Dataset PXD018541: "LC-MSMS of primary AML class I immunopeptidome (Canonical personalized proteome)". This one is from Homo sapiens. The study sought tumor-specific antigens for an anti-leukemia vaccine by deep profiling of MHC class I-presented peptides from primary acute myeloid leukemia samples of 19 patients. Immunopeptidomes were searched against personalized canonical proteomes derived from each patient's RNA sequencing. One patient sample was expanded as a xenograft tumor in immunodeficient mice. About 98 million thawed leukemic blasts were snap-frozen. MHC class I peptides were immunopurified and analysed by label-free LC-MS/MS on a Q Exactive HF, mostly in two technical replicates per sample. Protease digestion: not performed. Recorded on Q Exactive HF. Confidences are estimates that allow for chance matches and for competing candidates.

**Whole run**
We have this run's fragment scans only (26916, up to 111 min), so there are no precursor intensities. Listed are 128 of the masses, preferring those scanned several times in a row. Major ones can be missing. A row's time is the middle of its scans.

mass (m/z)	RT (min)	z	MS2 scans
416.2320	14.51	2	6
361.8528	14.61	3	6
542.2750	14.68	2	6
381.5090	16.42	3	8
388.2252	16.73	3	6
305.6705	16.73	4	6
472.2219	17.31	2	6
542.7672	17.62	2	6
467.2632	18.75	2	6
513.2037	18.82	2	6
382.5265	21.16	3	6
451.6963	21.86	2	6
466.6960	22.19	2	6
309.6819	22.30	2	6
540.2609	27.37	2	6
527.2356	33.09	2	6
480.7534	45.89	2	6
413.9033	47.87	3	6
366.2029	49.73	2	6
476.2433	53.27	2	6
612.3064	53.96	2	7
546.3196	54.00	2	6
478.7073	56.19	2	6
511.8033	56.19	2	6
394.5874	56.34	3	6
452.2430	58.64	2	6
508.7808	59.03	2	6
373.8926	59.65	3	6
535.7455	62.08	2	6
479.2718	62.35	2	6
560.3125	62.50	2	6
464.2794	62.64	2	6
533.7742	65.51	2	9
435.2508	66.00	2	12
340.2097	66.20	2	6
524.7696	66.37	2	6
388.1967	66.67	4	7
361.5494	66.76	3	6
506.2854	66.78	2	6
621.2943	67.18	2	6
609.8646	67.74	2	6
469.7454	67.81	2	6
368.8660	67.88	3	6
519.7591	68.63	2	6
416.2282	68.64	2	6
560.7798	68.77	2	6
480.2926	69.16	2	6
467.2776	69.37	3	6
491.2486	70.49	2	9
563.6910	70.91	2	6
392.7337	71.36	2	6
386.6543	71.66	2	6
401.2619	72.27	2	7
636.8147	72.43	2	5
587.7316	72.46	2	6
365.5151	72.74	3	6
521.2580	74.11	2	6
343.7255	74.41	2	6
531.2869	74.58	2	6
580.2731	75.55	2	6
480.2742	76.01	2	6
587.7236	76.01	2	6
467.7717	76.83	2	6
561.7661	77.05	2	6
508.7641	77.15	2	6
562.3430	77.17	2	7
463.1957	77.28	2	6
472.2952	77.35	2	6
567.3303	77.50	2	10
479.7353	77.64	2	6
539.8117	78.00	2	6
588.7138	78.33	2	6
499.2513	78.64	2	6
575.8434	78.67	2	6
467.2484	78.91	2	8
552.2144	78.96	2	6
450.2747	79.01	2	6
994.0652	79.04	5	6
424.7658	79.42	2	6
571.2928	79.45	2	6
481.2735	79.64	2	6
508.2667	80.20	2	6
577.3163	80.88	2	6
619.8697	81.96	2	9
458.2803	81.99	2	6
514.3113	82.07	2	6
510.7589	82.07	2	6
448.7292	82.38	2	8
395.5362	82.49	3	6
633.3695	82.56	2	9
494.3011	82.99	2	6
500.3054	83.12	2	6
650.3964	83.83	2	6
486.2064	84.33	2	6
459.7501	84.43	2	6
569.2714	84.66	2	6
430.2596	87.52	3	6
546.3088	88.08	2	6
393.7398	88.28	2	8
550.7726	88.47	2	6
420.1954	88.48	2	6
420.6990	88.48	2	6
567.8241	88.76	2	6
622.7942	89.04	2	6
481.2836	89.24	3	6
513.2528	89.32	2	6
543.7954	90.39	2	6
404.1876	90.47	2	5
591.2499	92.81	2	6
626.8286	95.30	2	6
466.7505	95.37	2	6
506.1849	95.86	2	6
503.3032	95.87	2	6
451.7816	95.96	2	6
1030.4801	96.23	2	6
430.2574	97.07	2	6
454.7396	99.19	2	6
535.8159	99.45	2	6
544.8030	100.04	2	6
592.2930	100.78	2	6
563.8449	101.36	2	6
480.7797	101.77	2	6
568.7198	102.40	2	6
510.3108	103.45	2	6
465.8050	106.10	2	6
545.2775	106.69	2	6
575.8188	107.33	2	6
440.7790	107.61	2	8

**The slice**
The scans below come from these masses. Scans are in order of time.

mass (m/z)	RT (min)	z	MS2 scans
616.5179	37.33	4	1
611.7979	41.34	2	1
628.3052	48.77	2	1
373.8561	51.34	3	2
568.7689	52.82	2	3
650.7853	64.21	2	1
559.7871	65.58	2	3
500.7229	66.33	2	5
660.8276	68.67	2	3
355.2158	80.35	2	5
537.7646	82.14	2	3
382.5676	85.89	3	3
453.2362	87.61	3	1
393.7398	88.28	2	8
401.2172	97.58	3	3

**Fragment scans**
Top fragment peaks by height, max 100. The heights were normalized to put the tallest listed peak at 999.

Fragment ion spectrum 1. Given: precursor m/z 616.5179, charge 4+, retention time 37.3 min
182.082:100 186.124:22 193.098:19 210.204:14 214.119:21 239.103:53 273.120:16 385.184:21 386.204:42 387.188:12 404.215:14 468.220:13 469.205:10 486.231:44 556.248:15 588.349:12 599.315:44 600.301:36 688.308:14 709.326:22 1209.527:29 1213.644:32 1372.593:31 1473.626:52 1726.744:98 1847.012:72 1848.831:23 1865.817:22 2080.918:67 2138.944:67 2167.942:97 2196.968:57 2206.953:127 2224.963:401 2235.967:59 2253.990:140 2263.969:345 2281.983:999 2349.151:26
Ranking:
1) ESRSGGYGGSRDYYSSRSQSGGY (0.90)
Peaks accounted for: 182.082 -> y1+, 239.103 -> y2+, 273.120 -> int(QSG), 556.248 -> b6-H2O+, 1209.527 -> b12+, 1372.593 -> b13+, 1726.744 -> y16+, 1865.817 -> b17+, 2080.918 -> b19+, 2167.942 -> b20+, 2196.968 -> a21+, 2206.953 -> b21-H2O+, 2224.963 -> b21+, 2253.990 -> a22+, 2263.969 -> b22-H2O+, 2281.983 -> b22+

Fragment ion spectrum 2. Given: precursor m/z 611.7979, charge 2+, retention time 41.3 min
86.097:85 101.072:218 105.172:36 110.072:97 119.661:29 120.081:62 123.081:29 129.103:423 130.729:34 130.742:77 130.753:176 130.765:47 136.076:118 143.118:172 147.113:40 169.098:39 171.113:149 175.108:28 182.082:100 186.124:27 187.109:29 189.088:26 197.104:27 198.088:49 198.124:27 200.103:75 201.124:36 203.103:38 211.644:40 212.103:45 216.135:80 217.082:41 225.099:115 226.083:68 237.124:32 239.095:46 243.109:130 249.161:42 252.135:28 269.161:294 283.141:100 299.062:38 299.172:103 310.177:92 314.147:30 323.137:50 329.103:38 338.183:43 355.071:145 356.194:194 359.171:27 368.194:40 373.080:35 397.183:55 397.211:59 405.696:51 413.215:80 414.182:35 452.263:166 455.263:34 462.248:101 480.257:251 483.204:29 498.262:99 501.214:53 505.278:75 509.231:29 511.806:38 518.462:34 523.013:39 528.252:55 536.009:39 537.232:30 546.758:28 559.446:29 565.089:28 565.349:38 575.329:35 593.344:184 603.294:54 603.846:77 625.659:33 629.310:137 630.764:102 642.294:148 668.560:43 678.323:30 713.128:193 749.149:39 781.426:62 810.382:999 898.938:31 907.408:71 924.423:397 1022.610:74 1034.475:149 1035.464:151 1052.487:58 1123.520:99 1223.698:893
Ranking:
1) VAQNPANMSKY (0.99)
Peaks accounted for: 101.072 -> imm Q, 136.076 -> imm Y, 143.118 -> a2+, 171.113 -> b2+, 182.082 -> y1+, 283.141 -> int(NPA), 299.172 -> b3+, 310.177 -> y2+, 314.147 -> int(AQN), 397.183 -> y7-NH3++, 397.211 -> y3+, 405.696 -> y7++, 413.215 -> b4+, 414.182 -> int(PANM), 501.214 -> int(PANMS), 528.252 -> y4+, 629.310 -> int(PANMSK), 642.294 -> y5+, 678.323 -> b7-NH3+, 810.382 -> y7+, 907.408 -> y8-NH3+, 924.423 -> y8+, 1034.475 -> y9-H2O+, 1035.464 -> y9-NH3+, 1052.487 -> y9+, 1123.520 -> y10+

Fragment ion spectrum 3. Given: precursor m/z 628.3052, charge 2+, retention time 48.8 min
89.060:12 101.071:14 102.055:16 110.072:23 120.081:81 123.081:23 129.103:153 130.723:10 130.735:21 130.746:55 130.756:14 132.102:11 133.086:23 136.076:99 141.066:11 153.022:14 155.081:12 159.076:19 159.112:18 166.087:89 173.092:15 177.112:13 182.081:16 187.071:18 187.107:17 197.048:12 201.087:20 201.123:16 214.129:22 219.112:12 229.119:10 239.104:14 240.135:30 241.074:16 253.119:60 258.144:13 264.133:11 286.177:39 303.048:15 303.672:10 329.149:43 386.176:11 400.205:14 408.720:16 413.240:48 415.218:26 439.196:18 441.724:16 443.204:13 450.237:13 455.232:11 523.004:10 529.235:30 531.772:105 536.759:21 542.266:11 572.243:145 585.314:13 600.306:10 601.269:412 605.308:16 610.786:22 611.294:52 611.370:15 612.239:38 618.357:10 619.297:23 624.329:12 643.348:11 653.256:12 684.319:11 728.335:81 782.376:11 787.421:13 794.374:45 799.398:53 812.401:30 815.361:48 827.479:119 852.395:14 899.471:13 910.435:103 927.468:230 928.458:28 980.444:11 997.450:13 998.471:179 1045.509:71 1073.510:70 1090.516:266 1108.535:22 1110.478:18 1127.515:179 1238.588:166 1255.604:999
Ranking:
1) KEADRAQQYF (0.99)
Peaks accounted for: 101.071 -> imm Q, 102.055 -> imm E, 120.081 -> imm F, 136.076 -> imm Y, 166.087 -> y1+, 240.135 -> b2-H2O+, 258.144 -> b2+, 329.149 -> y2+, 400.205 -> b7++, 439.196 -> y3-H2O+, 455.232 -> b8-H2O++, 536.759 -> b9-H2O++, 600.306 -> b5+, 619.297 -> prec-H2O++, 782.376 -> b7-NH3+, 799.398 -> b7+, 812.401 -> y6+, 899.471 -> a8+, 910.435 -> b8-NH3+, 927.468 -> b8+, 980.444 -> y8-H2O+, 998.471 -> y8+, 1073.510 -> b9-NH3+, 1090.516 -> b9+, 1110.478 -> y9-NH3+, 1127.515 -> y9+, 1255.604 -> prec+

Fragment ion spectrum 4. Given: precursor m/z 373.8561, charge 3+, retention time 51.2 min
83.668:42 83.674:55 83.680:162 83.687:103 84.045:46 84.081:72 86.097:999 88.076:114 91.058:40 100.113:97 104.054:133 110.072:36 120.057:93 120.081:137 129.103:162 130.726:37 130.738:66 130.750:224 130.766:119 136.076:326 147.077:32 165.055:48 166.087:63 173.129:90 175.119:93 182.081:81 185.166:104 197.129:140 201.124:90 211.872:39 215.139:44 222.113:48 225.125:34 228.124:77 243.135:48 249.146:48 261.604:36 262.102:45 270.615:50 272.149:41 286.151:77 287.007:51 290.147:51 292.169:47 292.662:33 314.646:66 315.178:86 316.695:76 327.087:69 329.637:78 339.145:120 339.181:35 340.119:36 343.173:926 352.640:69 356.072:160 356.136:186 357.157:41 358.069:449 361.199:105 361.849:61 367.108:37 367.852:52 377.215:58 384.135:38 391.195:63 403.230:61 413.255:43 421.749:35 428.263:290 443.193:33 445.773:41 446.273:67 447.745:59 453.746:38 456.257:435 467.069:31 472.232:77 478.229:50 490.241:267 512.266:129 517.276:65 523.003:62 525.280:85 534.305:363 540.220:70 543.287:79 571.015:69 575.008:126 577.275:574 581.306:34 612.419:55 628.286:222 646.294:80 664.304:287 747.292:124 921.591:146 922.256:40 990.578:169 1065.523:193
Ranking:
1) REGLSSERW (0.99)
Peaks accounted for: 84.045 -> imm E-H2O, 86.097 -> imm L/I, 272.149 -> b5++, 286.151 -> b2+, 315.178 -> a3+, 343.173 -> b3+, 361.199 -> y2+, 367.852 -> prec-H2O+++, 428.263 -> a4+, 456.257 -> b4+, 472.232 -> y3-H2O+, 490.241 -> y3+, 525.280 -> b5-H2O+, 543.287 -> b5+, 577.275 -> y4+, 646.294 -> y5-H2O+, 664.304 -> y5+

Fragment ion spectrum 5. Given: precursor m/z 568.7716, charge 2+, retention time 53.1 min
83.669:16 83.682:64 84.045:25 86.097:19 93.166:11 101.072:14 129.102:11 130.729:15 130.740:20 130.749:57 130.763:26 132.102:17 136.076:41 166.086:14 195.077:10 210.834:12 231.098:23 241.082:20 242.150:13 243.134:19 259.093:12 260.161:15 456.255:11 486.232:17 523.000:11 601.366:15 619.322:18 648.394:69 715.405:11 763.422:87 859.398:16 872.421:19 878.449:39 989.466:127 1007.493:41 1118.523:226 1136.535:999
Ranking:
1) EEDDRRLGF (0.99)
Peaks accounted for: 84.045 -> imm E-H2O, 86.097 -> imm L/I, 166.086 -> y1+, 231.098 -> a2+, 241.082 -> b2-H2O+, 259.093 -> b2+, 486.232 -> b8++, 648.394 -> y5+, 763.422 -> y6+, 878.449 -> y7+, 1007.493 -> y8+, 1136.535 -> prec+

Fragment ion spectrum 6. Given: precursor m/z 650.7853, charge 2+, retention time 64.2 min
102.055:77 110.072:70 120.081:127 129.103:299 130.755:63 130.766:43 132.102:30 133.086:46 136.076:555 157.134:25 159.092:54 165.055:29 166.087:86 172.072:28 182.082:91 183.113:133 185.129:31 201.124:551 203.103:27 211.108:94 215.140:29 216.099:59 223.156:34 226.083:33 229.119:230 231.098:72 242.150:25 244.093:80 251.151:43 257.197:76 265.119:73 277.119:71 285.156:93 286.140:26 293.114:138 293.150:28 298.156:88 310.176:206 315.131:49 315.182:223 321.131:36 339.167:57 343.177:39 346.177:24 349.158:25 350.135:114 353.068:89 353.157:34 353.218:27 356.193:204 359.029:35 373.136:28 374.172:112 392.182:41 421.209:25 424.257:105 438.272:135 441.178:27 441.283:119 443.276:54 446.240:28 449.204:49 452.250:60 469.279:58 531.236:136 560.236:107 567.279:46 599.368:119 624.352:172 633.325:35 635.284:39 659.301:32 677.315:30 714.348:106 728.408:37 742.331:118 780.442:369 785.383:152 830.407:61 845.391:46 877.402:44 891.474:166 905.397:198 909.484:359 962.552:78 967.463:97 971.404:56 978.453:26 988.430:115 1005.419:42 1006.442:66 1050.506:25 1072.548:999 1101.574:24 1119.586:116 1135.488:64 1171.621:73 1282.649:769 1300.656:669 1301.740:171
Ranking:
1) REMNPNYTEF (0.75)
2) anything else (0.25)
Peaks accounted for: 102.055 -> imm E, 120.081 -> imm F, 136.076 -> imm Y, 166.087 -> y1+, 277.119 -> y2-H2O+, 531.236 -> b4+, 742.331 -> b6+, 877.402 -> a7+, 905.397 -> b7+, 978.453 -> a8+, 988.430 -> b8-H2O+, 1006.442 -> b8+, 1135.488 -> b9+
Further peaks fit a co-eluting peptide: EVYEGVWKKY, 2+, precursor 650.83. Ions: 182.082 -> y1+, 229.119 -> b2+, 310.176 -> y2+, 392.182 -> b3+, 438.272 -> y3+, 624.352 -> y4+, 677.315 -> b6+, 780.442 -> y6+, 909.484 -> y7+, 1072.548 -> y8+, 1119.586 -> b9+, 1171.621 -> y9+

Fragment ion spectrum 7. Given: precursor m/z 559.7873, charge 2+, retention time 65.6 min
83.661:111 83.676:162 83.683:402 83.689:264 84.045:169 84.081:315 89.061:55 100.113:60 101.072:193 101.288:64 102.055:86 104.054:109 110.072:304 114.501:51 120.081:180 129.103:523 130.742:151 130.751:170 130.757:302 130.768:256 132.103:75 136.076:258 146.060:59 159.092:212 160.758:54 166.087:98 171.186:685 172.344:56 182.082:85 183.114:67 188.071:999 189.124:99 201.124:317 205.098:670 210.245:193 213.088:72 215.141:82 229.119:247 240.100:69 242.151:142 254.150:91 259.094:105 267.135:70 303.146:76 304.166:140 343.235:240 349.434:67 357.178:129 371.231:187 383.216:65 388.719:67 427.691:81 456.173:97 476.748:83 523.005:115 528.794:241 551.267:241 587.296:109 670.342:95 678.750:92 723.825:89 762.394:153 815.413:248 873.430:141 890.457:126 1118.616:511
Ranking:
1) VEQMKAQVW (0.99)
Peaks accounted for: 84.045 -> imm E-H2O, 84.081 -> imm K-NH3, 101.072 -> imm Q, 102.055 -> imm E, 104.054 -> imm M, 159.092 -> imm W, 201.124 -> a2+, 205.098 -> y1+, 229.119 -> b2+, 304.166 -> y2+, 357.178 -> b3+, 762.394 -> y6+, 815.413 -> b7+, 873.430 -> y7-NH3+, 890.457 -> y7+

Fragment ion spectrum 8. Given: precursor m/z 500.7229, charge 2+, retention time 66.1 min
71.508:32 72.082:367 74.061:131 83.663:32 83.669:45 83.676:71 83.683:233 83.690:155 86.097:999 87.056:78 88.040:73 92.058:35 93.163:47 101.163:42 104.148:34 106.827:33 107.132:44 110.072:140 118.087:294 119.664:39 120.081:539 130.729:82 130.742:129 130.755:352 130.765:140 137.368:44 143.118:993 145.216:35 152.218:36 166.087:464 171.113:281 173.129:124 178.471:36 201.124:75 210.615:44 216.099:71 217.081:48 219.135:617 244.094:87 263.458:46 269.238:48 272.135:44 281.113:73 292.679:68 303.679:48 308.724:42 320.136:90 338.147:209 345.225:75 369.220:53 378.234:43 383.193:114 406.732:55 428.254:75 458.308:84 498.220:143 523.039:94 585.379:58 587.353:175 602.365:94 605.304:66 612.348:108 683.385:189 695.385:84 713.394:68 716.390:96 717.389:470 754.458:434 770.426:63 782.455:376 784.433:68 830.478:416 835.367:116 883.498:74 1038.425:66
Ranking:
1) AEHPGLDDF (0.95)
Peaks accounted for: 86.097 -> imm L/I, 88.040 -> imm D, 110.072 -> imm H, 120.081 -> imm F, 166.087 -> y1+, 281.113 -> y2+, 320.136 -> b3-H2O+, 338.147 -> b3+, 383.193 -> int(PGLD), 498.220 -> int(PGLDD), 605.304 -> b6+, 835.367 -> b8+
Further peaks fit a co-eluting peptide: GLIDRQVTV, 2+, precursor 500.79. Ions: 118.087 -> y1+, 171.113 -> b2+, 219.135 -> y2+, 602.365 -> y5+, 683.385 -> b6+, 717.389 -> y6+, 782.455 -> b7+, 830.478 -> y7+, 883.498 -> b8+

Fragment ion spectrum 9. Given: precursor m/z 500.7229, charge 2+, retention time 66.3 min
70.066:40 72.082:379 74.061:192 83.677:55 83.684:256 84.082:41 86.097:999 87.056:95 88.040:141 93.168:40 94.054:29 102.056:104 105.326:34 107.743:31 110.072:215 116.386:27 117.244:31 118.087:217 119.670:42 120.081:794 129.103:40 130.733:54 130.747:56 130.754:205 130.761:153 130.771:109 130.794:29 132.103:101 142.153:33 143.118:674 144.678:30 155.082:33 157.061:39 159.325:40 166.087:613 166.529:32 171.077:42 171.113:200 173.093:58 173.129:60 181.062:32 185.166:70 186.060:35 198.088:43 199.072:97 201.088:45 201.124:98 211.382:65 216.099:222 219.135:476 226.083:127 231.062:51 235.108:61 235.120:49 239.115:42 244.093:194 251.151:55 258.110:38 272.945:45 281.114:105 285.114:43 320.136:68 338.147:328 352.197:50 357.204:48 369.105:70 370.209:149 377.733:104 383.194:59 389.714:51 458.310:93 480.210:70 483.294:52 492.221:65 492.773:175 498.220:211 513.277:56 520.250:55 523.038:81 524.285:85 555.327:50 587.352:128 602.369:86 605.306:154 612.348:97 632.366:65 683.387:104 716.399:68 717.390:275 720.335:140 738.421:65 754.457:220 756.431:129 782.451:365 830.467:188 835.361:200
The same precursor as scan 8 and at about the same time. Recurring here: that scan's b3+, b6+, b8+, y1+ and y2+.
Ranking:
1) AEHPGLDDF (0.99)
Peaks accounted for: 70.066 -> imm P, 86.097 -> imm L/I, 88.040 -> imm D, 102.056 -> imm E, 110.072 -> imm H, 120.081 -> imm F, 166.087 -> y1+, 173.093 -> a2+, 201.088 -> b2+, 281.114 -> y2+, 320.136 -> b3-H2O+, 338.147 -> b3+, 383.194 -> int(PGLD), 492.221 -> b5+, 498.220 -> int(PGLDD), 605.306 -> b6+, 720.335 -> b7+, 835.361 -> b8+
Further peaks fit a co-eluting peptide: GLIDRQVTV, 2+, precursor 500.79. Ions: 118.087 -> y1+, 171.113 -> b2+, 219.135 -> y2+, 555.327 -> b5+, 683.387 -> b6+, 717.390 -> y6+, 782.451 -> b7+

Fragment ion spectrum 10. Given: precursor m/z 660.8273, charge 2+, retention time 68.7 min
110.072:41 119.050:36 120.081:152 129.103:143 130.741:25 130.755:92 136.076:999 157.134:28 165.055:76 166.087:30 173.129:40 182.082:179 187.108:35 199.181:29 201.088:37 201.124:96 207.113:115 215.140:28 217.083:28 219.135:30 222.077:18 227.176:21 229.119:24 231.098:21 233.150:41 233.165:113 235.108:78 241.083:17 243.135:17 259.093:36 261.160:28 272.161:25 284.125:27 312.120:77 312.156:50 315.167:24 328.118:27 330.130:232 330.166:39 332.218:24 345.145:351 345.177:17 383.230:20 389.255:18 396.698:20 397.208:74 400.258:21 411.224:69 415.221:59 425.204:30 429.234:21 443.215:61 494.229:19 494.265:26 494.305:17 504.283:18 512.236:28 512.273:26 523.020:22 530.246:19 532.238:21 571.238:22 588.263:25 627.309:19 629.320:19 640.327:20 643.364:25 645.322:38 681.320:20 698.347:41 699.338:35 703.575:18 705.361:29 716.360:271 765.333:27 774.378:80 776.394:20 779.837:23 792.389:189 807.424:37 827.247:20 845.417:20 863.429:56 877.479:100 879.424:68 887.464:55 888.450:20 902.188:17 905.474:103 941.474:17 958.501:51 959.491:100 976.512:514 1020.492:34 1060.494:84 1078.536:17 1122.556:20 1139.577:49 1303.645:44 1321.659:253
Ranking:
1) FIKDSNSLAYY (0.99)
Peaks accounted for: 120.081 -> imm F, 136.076 -> imm Y, 173.129 -> int(SL-CO), 182.082 -> y1+, 201.124 -> int(SL), 207.113 -> int(AY-CO), 233.165 -> a2+, 235.108 -> int(AY), 261.160 -> b2+, 272.161 -> int(SLA), 315.167 -> int(NSL), 345.145 -> y2+, 389.255 -> b3+, 396.698 -> b7++, 504.283 -> b4+, 705.361 -> b6+, 774.378 -> b7-H2O+, 792.389 -> b7+, 877.479 -> a8+, 887.464 -> b8-H2O+, 888.450 -> b8-NH3+, 905.474 -> b8+, 958.501 -> b9-H2O+, 959.491 -> b9-NH3+, 976.512 -> b9+, 1060.494 -> y9+, 1122.556 -> b10-NH3+, 1139.577 -> b10+

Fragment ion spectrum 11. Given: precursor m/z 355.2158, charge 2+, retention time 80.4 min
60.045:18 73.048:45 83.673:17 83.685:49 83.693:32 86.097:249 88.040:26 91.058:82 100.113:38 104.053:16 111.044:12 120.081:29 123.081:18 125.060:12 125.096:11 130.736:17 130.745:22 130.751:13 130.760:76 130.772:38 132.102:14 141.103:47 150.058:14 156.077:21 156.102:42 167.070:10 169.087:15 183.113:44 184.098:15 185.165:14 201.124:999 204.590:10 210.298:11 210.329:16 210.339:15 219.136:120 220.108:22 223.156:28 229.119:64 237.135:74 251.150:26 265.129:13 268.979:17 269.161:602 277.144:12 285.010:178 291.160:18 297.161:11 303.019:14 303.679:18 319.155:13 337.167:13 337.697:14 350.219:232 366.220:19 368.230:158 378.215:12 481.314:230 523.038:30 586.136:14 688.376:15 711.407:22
Ranking: not identified

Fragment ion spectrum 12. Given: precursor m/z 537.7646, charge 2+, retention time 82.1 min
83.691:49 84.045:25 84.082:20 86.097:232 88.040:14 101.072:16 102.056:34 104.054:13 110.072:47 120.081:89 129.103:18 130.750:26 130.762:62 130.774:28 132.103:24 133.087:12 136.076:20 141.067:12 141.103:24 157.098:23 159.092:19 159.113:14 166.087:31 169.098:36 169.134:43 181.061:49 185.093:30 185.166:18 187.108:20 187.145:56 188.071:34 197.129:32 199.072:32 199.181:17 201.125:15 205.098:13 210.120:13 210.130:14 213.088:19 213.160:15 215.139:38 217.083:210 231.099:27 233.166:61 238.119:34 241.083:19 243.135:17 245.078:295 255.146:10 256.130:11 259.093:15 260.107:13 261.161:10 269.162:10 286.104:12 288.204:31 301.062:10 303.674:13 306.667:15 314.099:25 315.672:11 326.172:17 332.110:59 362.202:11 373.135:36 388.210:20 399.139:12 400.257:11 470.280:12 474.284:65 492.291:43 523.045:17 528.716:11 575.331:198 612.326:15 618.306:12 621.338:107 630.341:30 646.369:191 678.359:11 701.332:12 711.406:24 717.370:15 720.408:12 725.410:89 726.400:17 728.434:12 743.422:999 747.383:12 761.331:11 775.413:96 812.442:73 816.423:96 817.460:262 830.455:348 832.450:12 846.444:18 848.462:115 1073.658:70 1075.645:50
Ranking:
1) DESPATWRL (0.99)
Peaks accounted for: 84.045 -> imm E-H2O, 86.097 -> imm L/I, 88.040 -> a1+, 102.056 -> imm E, 132.103 -> y1+, 141.103 -> int(PA-CO), 157.098 -> int(SP-CO), 159.092 -> imm W, 169.098 -> int(PA), 185.093 -> int(SP), 217.083 -> a2+, 238.119 -> int(SPA-H2O), 245.078 -> b2+, 256.130 -> int(SPA), 288.204 -> y2+, 314.099 -> b3-H2O+, 332.110 -> b3+, 474.284 -> y3+, 575.331 -> y4+, 612.326 -> int(PATWR), 646.369 -> y5+, 725.410 -> y6-H2O+, 726.400 -> y6-NH3+, 743.422 -> y6+, 812.442 -> y7-H2O+, 830.455 -> y7+

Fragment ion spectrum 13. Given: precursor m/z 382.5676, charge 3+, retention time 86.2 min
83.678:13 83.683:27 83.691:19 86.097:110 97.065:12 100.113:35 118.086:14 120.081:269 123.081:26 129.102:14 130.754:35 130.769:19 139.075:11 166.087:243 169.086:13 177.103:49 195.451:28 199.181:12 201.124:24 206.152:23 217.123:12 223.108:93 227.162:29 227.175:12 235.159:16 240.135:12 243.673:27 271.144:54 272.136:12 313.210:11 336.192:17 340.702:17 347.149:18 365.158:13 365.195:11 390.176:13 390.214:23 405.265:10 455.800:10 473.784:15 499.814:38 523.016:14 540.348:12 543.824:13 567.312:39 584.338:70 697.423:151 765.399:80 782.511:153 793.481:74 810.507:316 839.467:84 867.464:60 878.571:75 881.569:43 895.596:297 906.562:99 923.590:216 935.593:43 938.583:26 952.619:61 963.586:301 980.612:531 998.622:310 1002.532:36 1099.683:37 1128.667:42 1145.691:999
Ranking:
1) RRRDLLLGF (0.99)
Peaks accounted for: 86.097 -> imm L/I, 120.081 -> imm F, 166.087 -> y1+, 199.181 -> int(LL-CO), 223.108 -> y2+, 227.175 -> int(LL), 235.159 -> b3++, 272.136 -> int(RD), 313.210 -> b2+, 336.192 -> y3+, 340.702 -> b5-NH3++, 567.312 -> b4-NH3+, 584.338 -> b4+, 697.423 -> b5+, 782.511 -> a6+, 793.481 -> b6-NH3+, 810.507 -> b6+, 895.596 -> a7+, 906.562 -> b7-NH3+, 923.590 -> b7+, 952.619 -> a8+, 963.586 -> b8-NH3+, 980.612 -> b8+, 1145.691 -> prec+

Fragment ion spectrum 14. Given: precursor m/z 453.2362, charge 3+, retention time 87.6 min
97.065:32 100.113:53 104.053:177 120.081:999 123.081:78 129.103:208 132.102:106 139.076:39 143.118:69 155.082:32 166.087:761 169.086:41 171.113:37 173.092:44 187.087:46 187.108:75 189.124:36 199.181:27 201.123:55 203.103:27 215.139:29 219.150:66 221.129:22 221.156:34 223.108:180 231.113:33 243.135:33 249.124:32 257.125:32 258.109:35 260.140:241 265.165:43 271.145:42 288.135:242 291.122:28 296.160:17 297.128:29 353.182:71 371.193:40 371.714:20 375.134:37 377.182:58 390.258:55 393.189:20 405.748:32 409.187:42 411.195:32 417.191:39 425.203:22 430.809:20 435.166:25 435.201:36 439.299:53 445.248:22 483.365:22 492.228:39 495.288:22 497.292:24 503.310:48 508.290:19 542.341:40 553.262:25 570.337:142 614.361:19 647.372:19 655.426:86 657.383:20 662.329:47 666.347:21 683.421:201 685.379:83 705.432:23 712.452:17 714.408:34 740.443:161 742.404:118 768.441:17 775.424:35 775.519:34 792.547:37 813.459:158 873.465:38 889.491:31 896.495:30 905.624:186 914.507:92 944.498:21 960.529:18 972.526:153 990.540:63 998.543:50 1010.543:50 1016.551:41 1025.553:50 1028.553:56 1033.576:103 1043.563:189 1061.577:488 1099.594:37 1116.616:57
Ranking:
1) KRISEQFTAMF (0.99)
Peaks accounted for: 104.053 -> imm M, 120.081 -> imm F, 166.087 -> y1+, 297.128 -> y2+, 371.714 -> b6++, 377.182 -> int(QFT), 445.248 -> b7++, 614.361 -> b5+, 889.491 -> b7+, 972.526 -> b8-H2O+, 990.540 -> b8+, 1033.576 -> a9+, 1043.563 -> b9-H2O+, 1061.577 -> b9+

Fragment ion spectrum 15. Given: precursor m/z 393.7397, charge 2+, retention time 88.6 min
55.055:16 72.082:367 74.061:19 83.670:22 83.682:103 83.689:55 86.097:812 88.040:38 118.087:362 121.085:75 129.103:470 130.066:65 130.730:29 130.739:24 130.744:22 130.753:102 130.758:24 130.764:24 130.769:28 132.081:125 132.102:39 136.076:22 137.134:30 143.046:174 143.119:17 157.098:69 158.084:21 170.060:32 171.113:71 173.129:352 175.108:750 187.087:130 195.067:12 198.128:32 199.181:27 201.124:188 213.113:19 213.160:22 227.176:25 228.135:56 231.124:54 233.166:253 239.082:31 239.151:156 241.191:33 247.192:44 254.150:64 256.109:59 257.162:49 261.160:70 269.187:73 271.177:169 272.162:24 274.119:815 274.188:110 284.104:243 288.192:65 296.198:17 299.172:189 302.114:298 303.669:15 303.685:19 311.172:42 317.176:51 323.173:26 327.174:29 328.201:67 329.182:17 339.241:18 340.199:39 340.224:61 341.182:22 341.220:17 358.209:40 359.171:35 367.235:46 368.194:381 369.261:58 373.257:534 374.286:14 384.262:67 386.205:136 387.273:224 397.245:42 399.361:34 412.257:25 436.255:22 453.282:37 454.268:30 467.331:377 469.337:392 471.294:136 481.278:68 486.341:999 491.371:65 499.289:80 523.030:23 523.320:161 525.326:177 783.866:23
Ranking:
1) SLAGGIIGV (0.99)
Peaks accounted for: 72.082 -> imm V, 86.097 -> imm L/I, 118.087 -> y1+, 157.098 -> y2-H2O+, 173.129 -> a2+, 175.108 -> y2+, 201.124 -> b2+, 228.135 -> int(GGI), 254.150 -> b3-H2O+, 272.162 -> b3+, 288.192 -> y3+, 299.172 -> int(LAGG), 311.172 -> b4-H2O+, 329.182 -> b4+, 341.220 -> int(GGII), 358.209 -> a5+, 368.194 -> b5-H2O+, 386.205 -> b5+, 471.294 -> a6+, 481.278 -> b6-H2O+, 499.289 -> b6+

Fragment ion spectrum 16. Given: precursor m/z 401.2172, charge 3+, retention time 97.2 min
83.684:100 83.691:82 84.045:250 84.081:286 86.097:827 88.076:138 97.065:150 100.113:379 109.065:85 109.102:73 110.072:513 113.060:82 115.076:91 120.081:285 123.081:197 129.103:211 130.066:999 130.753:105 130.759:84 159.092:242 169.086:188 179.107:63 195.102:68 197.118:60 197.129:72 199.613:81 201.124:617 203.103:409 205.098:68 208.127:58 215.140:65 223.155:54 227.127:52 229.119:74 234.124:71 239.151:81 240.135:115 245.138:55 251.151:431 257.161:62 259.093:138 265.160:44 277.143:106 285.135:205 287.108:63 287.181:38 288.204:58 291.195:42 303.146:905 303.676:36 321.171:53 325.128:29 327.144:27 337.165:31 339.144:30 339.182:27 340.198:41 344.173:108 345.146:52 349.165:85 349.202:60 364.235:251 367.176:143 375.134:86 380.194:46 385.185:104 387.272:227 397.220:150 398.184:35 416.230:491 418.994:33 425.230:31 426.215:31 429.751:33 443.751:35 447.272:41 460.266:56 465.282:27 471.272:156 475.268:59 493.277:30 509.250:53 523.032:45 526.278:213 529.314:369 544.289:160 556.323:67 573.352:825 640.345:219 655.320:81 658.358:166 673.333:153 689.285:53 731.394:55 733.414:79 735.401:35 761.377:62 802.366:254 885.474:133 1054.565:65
Ranking:
1) KQWTEILHF (0.99)
Peaks accounted for: 84.045 -> imm E-H2O, 84.081 -> imm K-NH3, 86.097 -> imm L/I, 110.072 -> imm H, 120.081 -> imm F, 159.092 -> imm W, 239.151 -> b2-H2O+, 240.135 -> b2-NH3+, 257.161 -> b2+, 265.160 -> y4++, 285.135 -> y2-H2O+, 303.146 -> y2+, 337.165 -> b5++, 364.235 -> int(ILH), 416.230 -> y3+, 425.230 -> b3-H2O+, 426.215 -> b3-NH3+, 493.277 -> int(EILH), 526.278 -> b4-H2O+, 529.314 -> y4+, 544.289 -> b4+, 640.345 -> y5-H2O+, 655.320 -> b5-H2O+, 658.358 -> y5+, 673.333 -> b5+

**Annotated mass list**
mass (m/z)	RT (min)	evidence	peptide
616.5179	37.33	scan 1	ESRSGGYGGSRDYYSSRSQSGGY
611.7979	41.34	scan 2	VAQNPANMSKY
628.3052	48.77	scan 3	KEADRAQQYF
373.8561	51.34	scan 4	REGLSSERW
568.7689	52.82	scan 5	EEDDRRLGF
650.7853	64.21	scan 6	REMNPNYTEF (uncertain)
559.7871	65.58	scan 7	VEQMKAQVW
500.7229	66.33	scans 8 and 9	AEHPGLDDF
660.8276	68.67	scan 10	FIKDSNSLAYY
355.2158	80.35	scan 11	unknown
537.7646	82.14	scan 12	DESPATWRL
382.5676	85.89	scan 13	RRRDLLLGF
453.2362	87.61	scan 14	KRISEQFTAMF
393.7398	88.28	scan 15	SLAGGIIGV
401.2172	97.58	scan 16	KQWTEILHF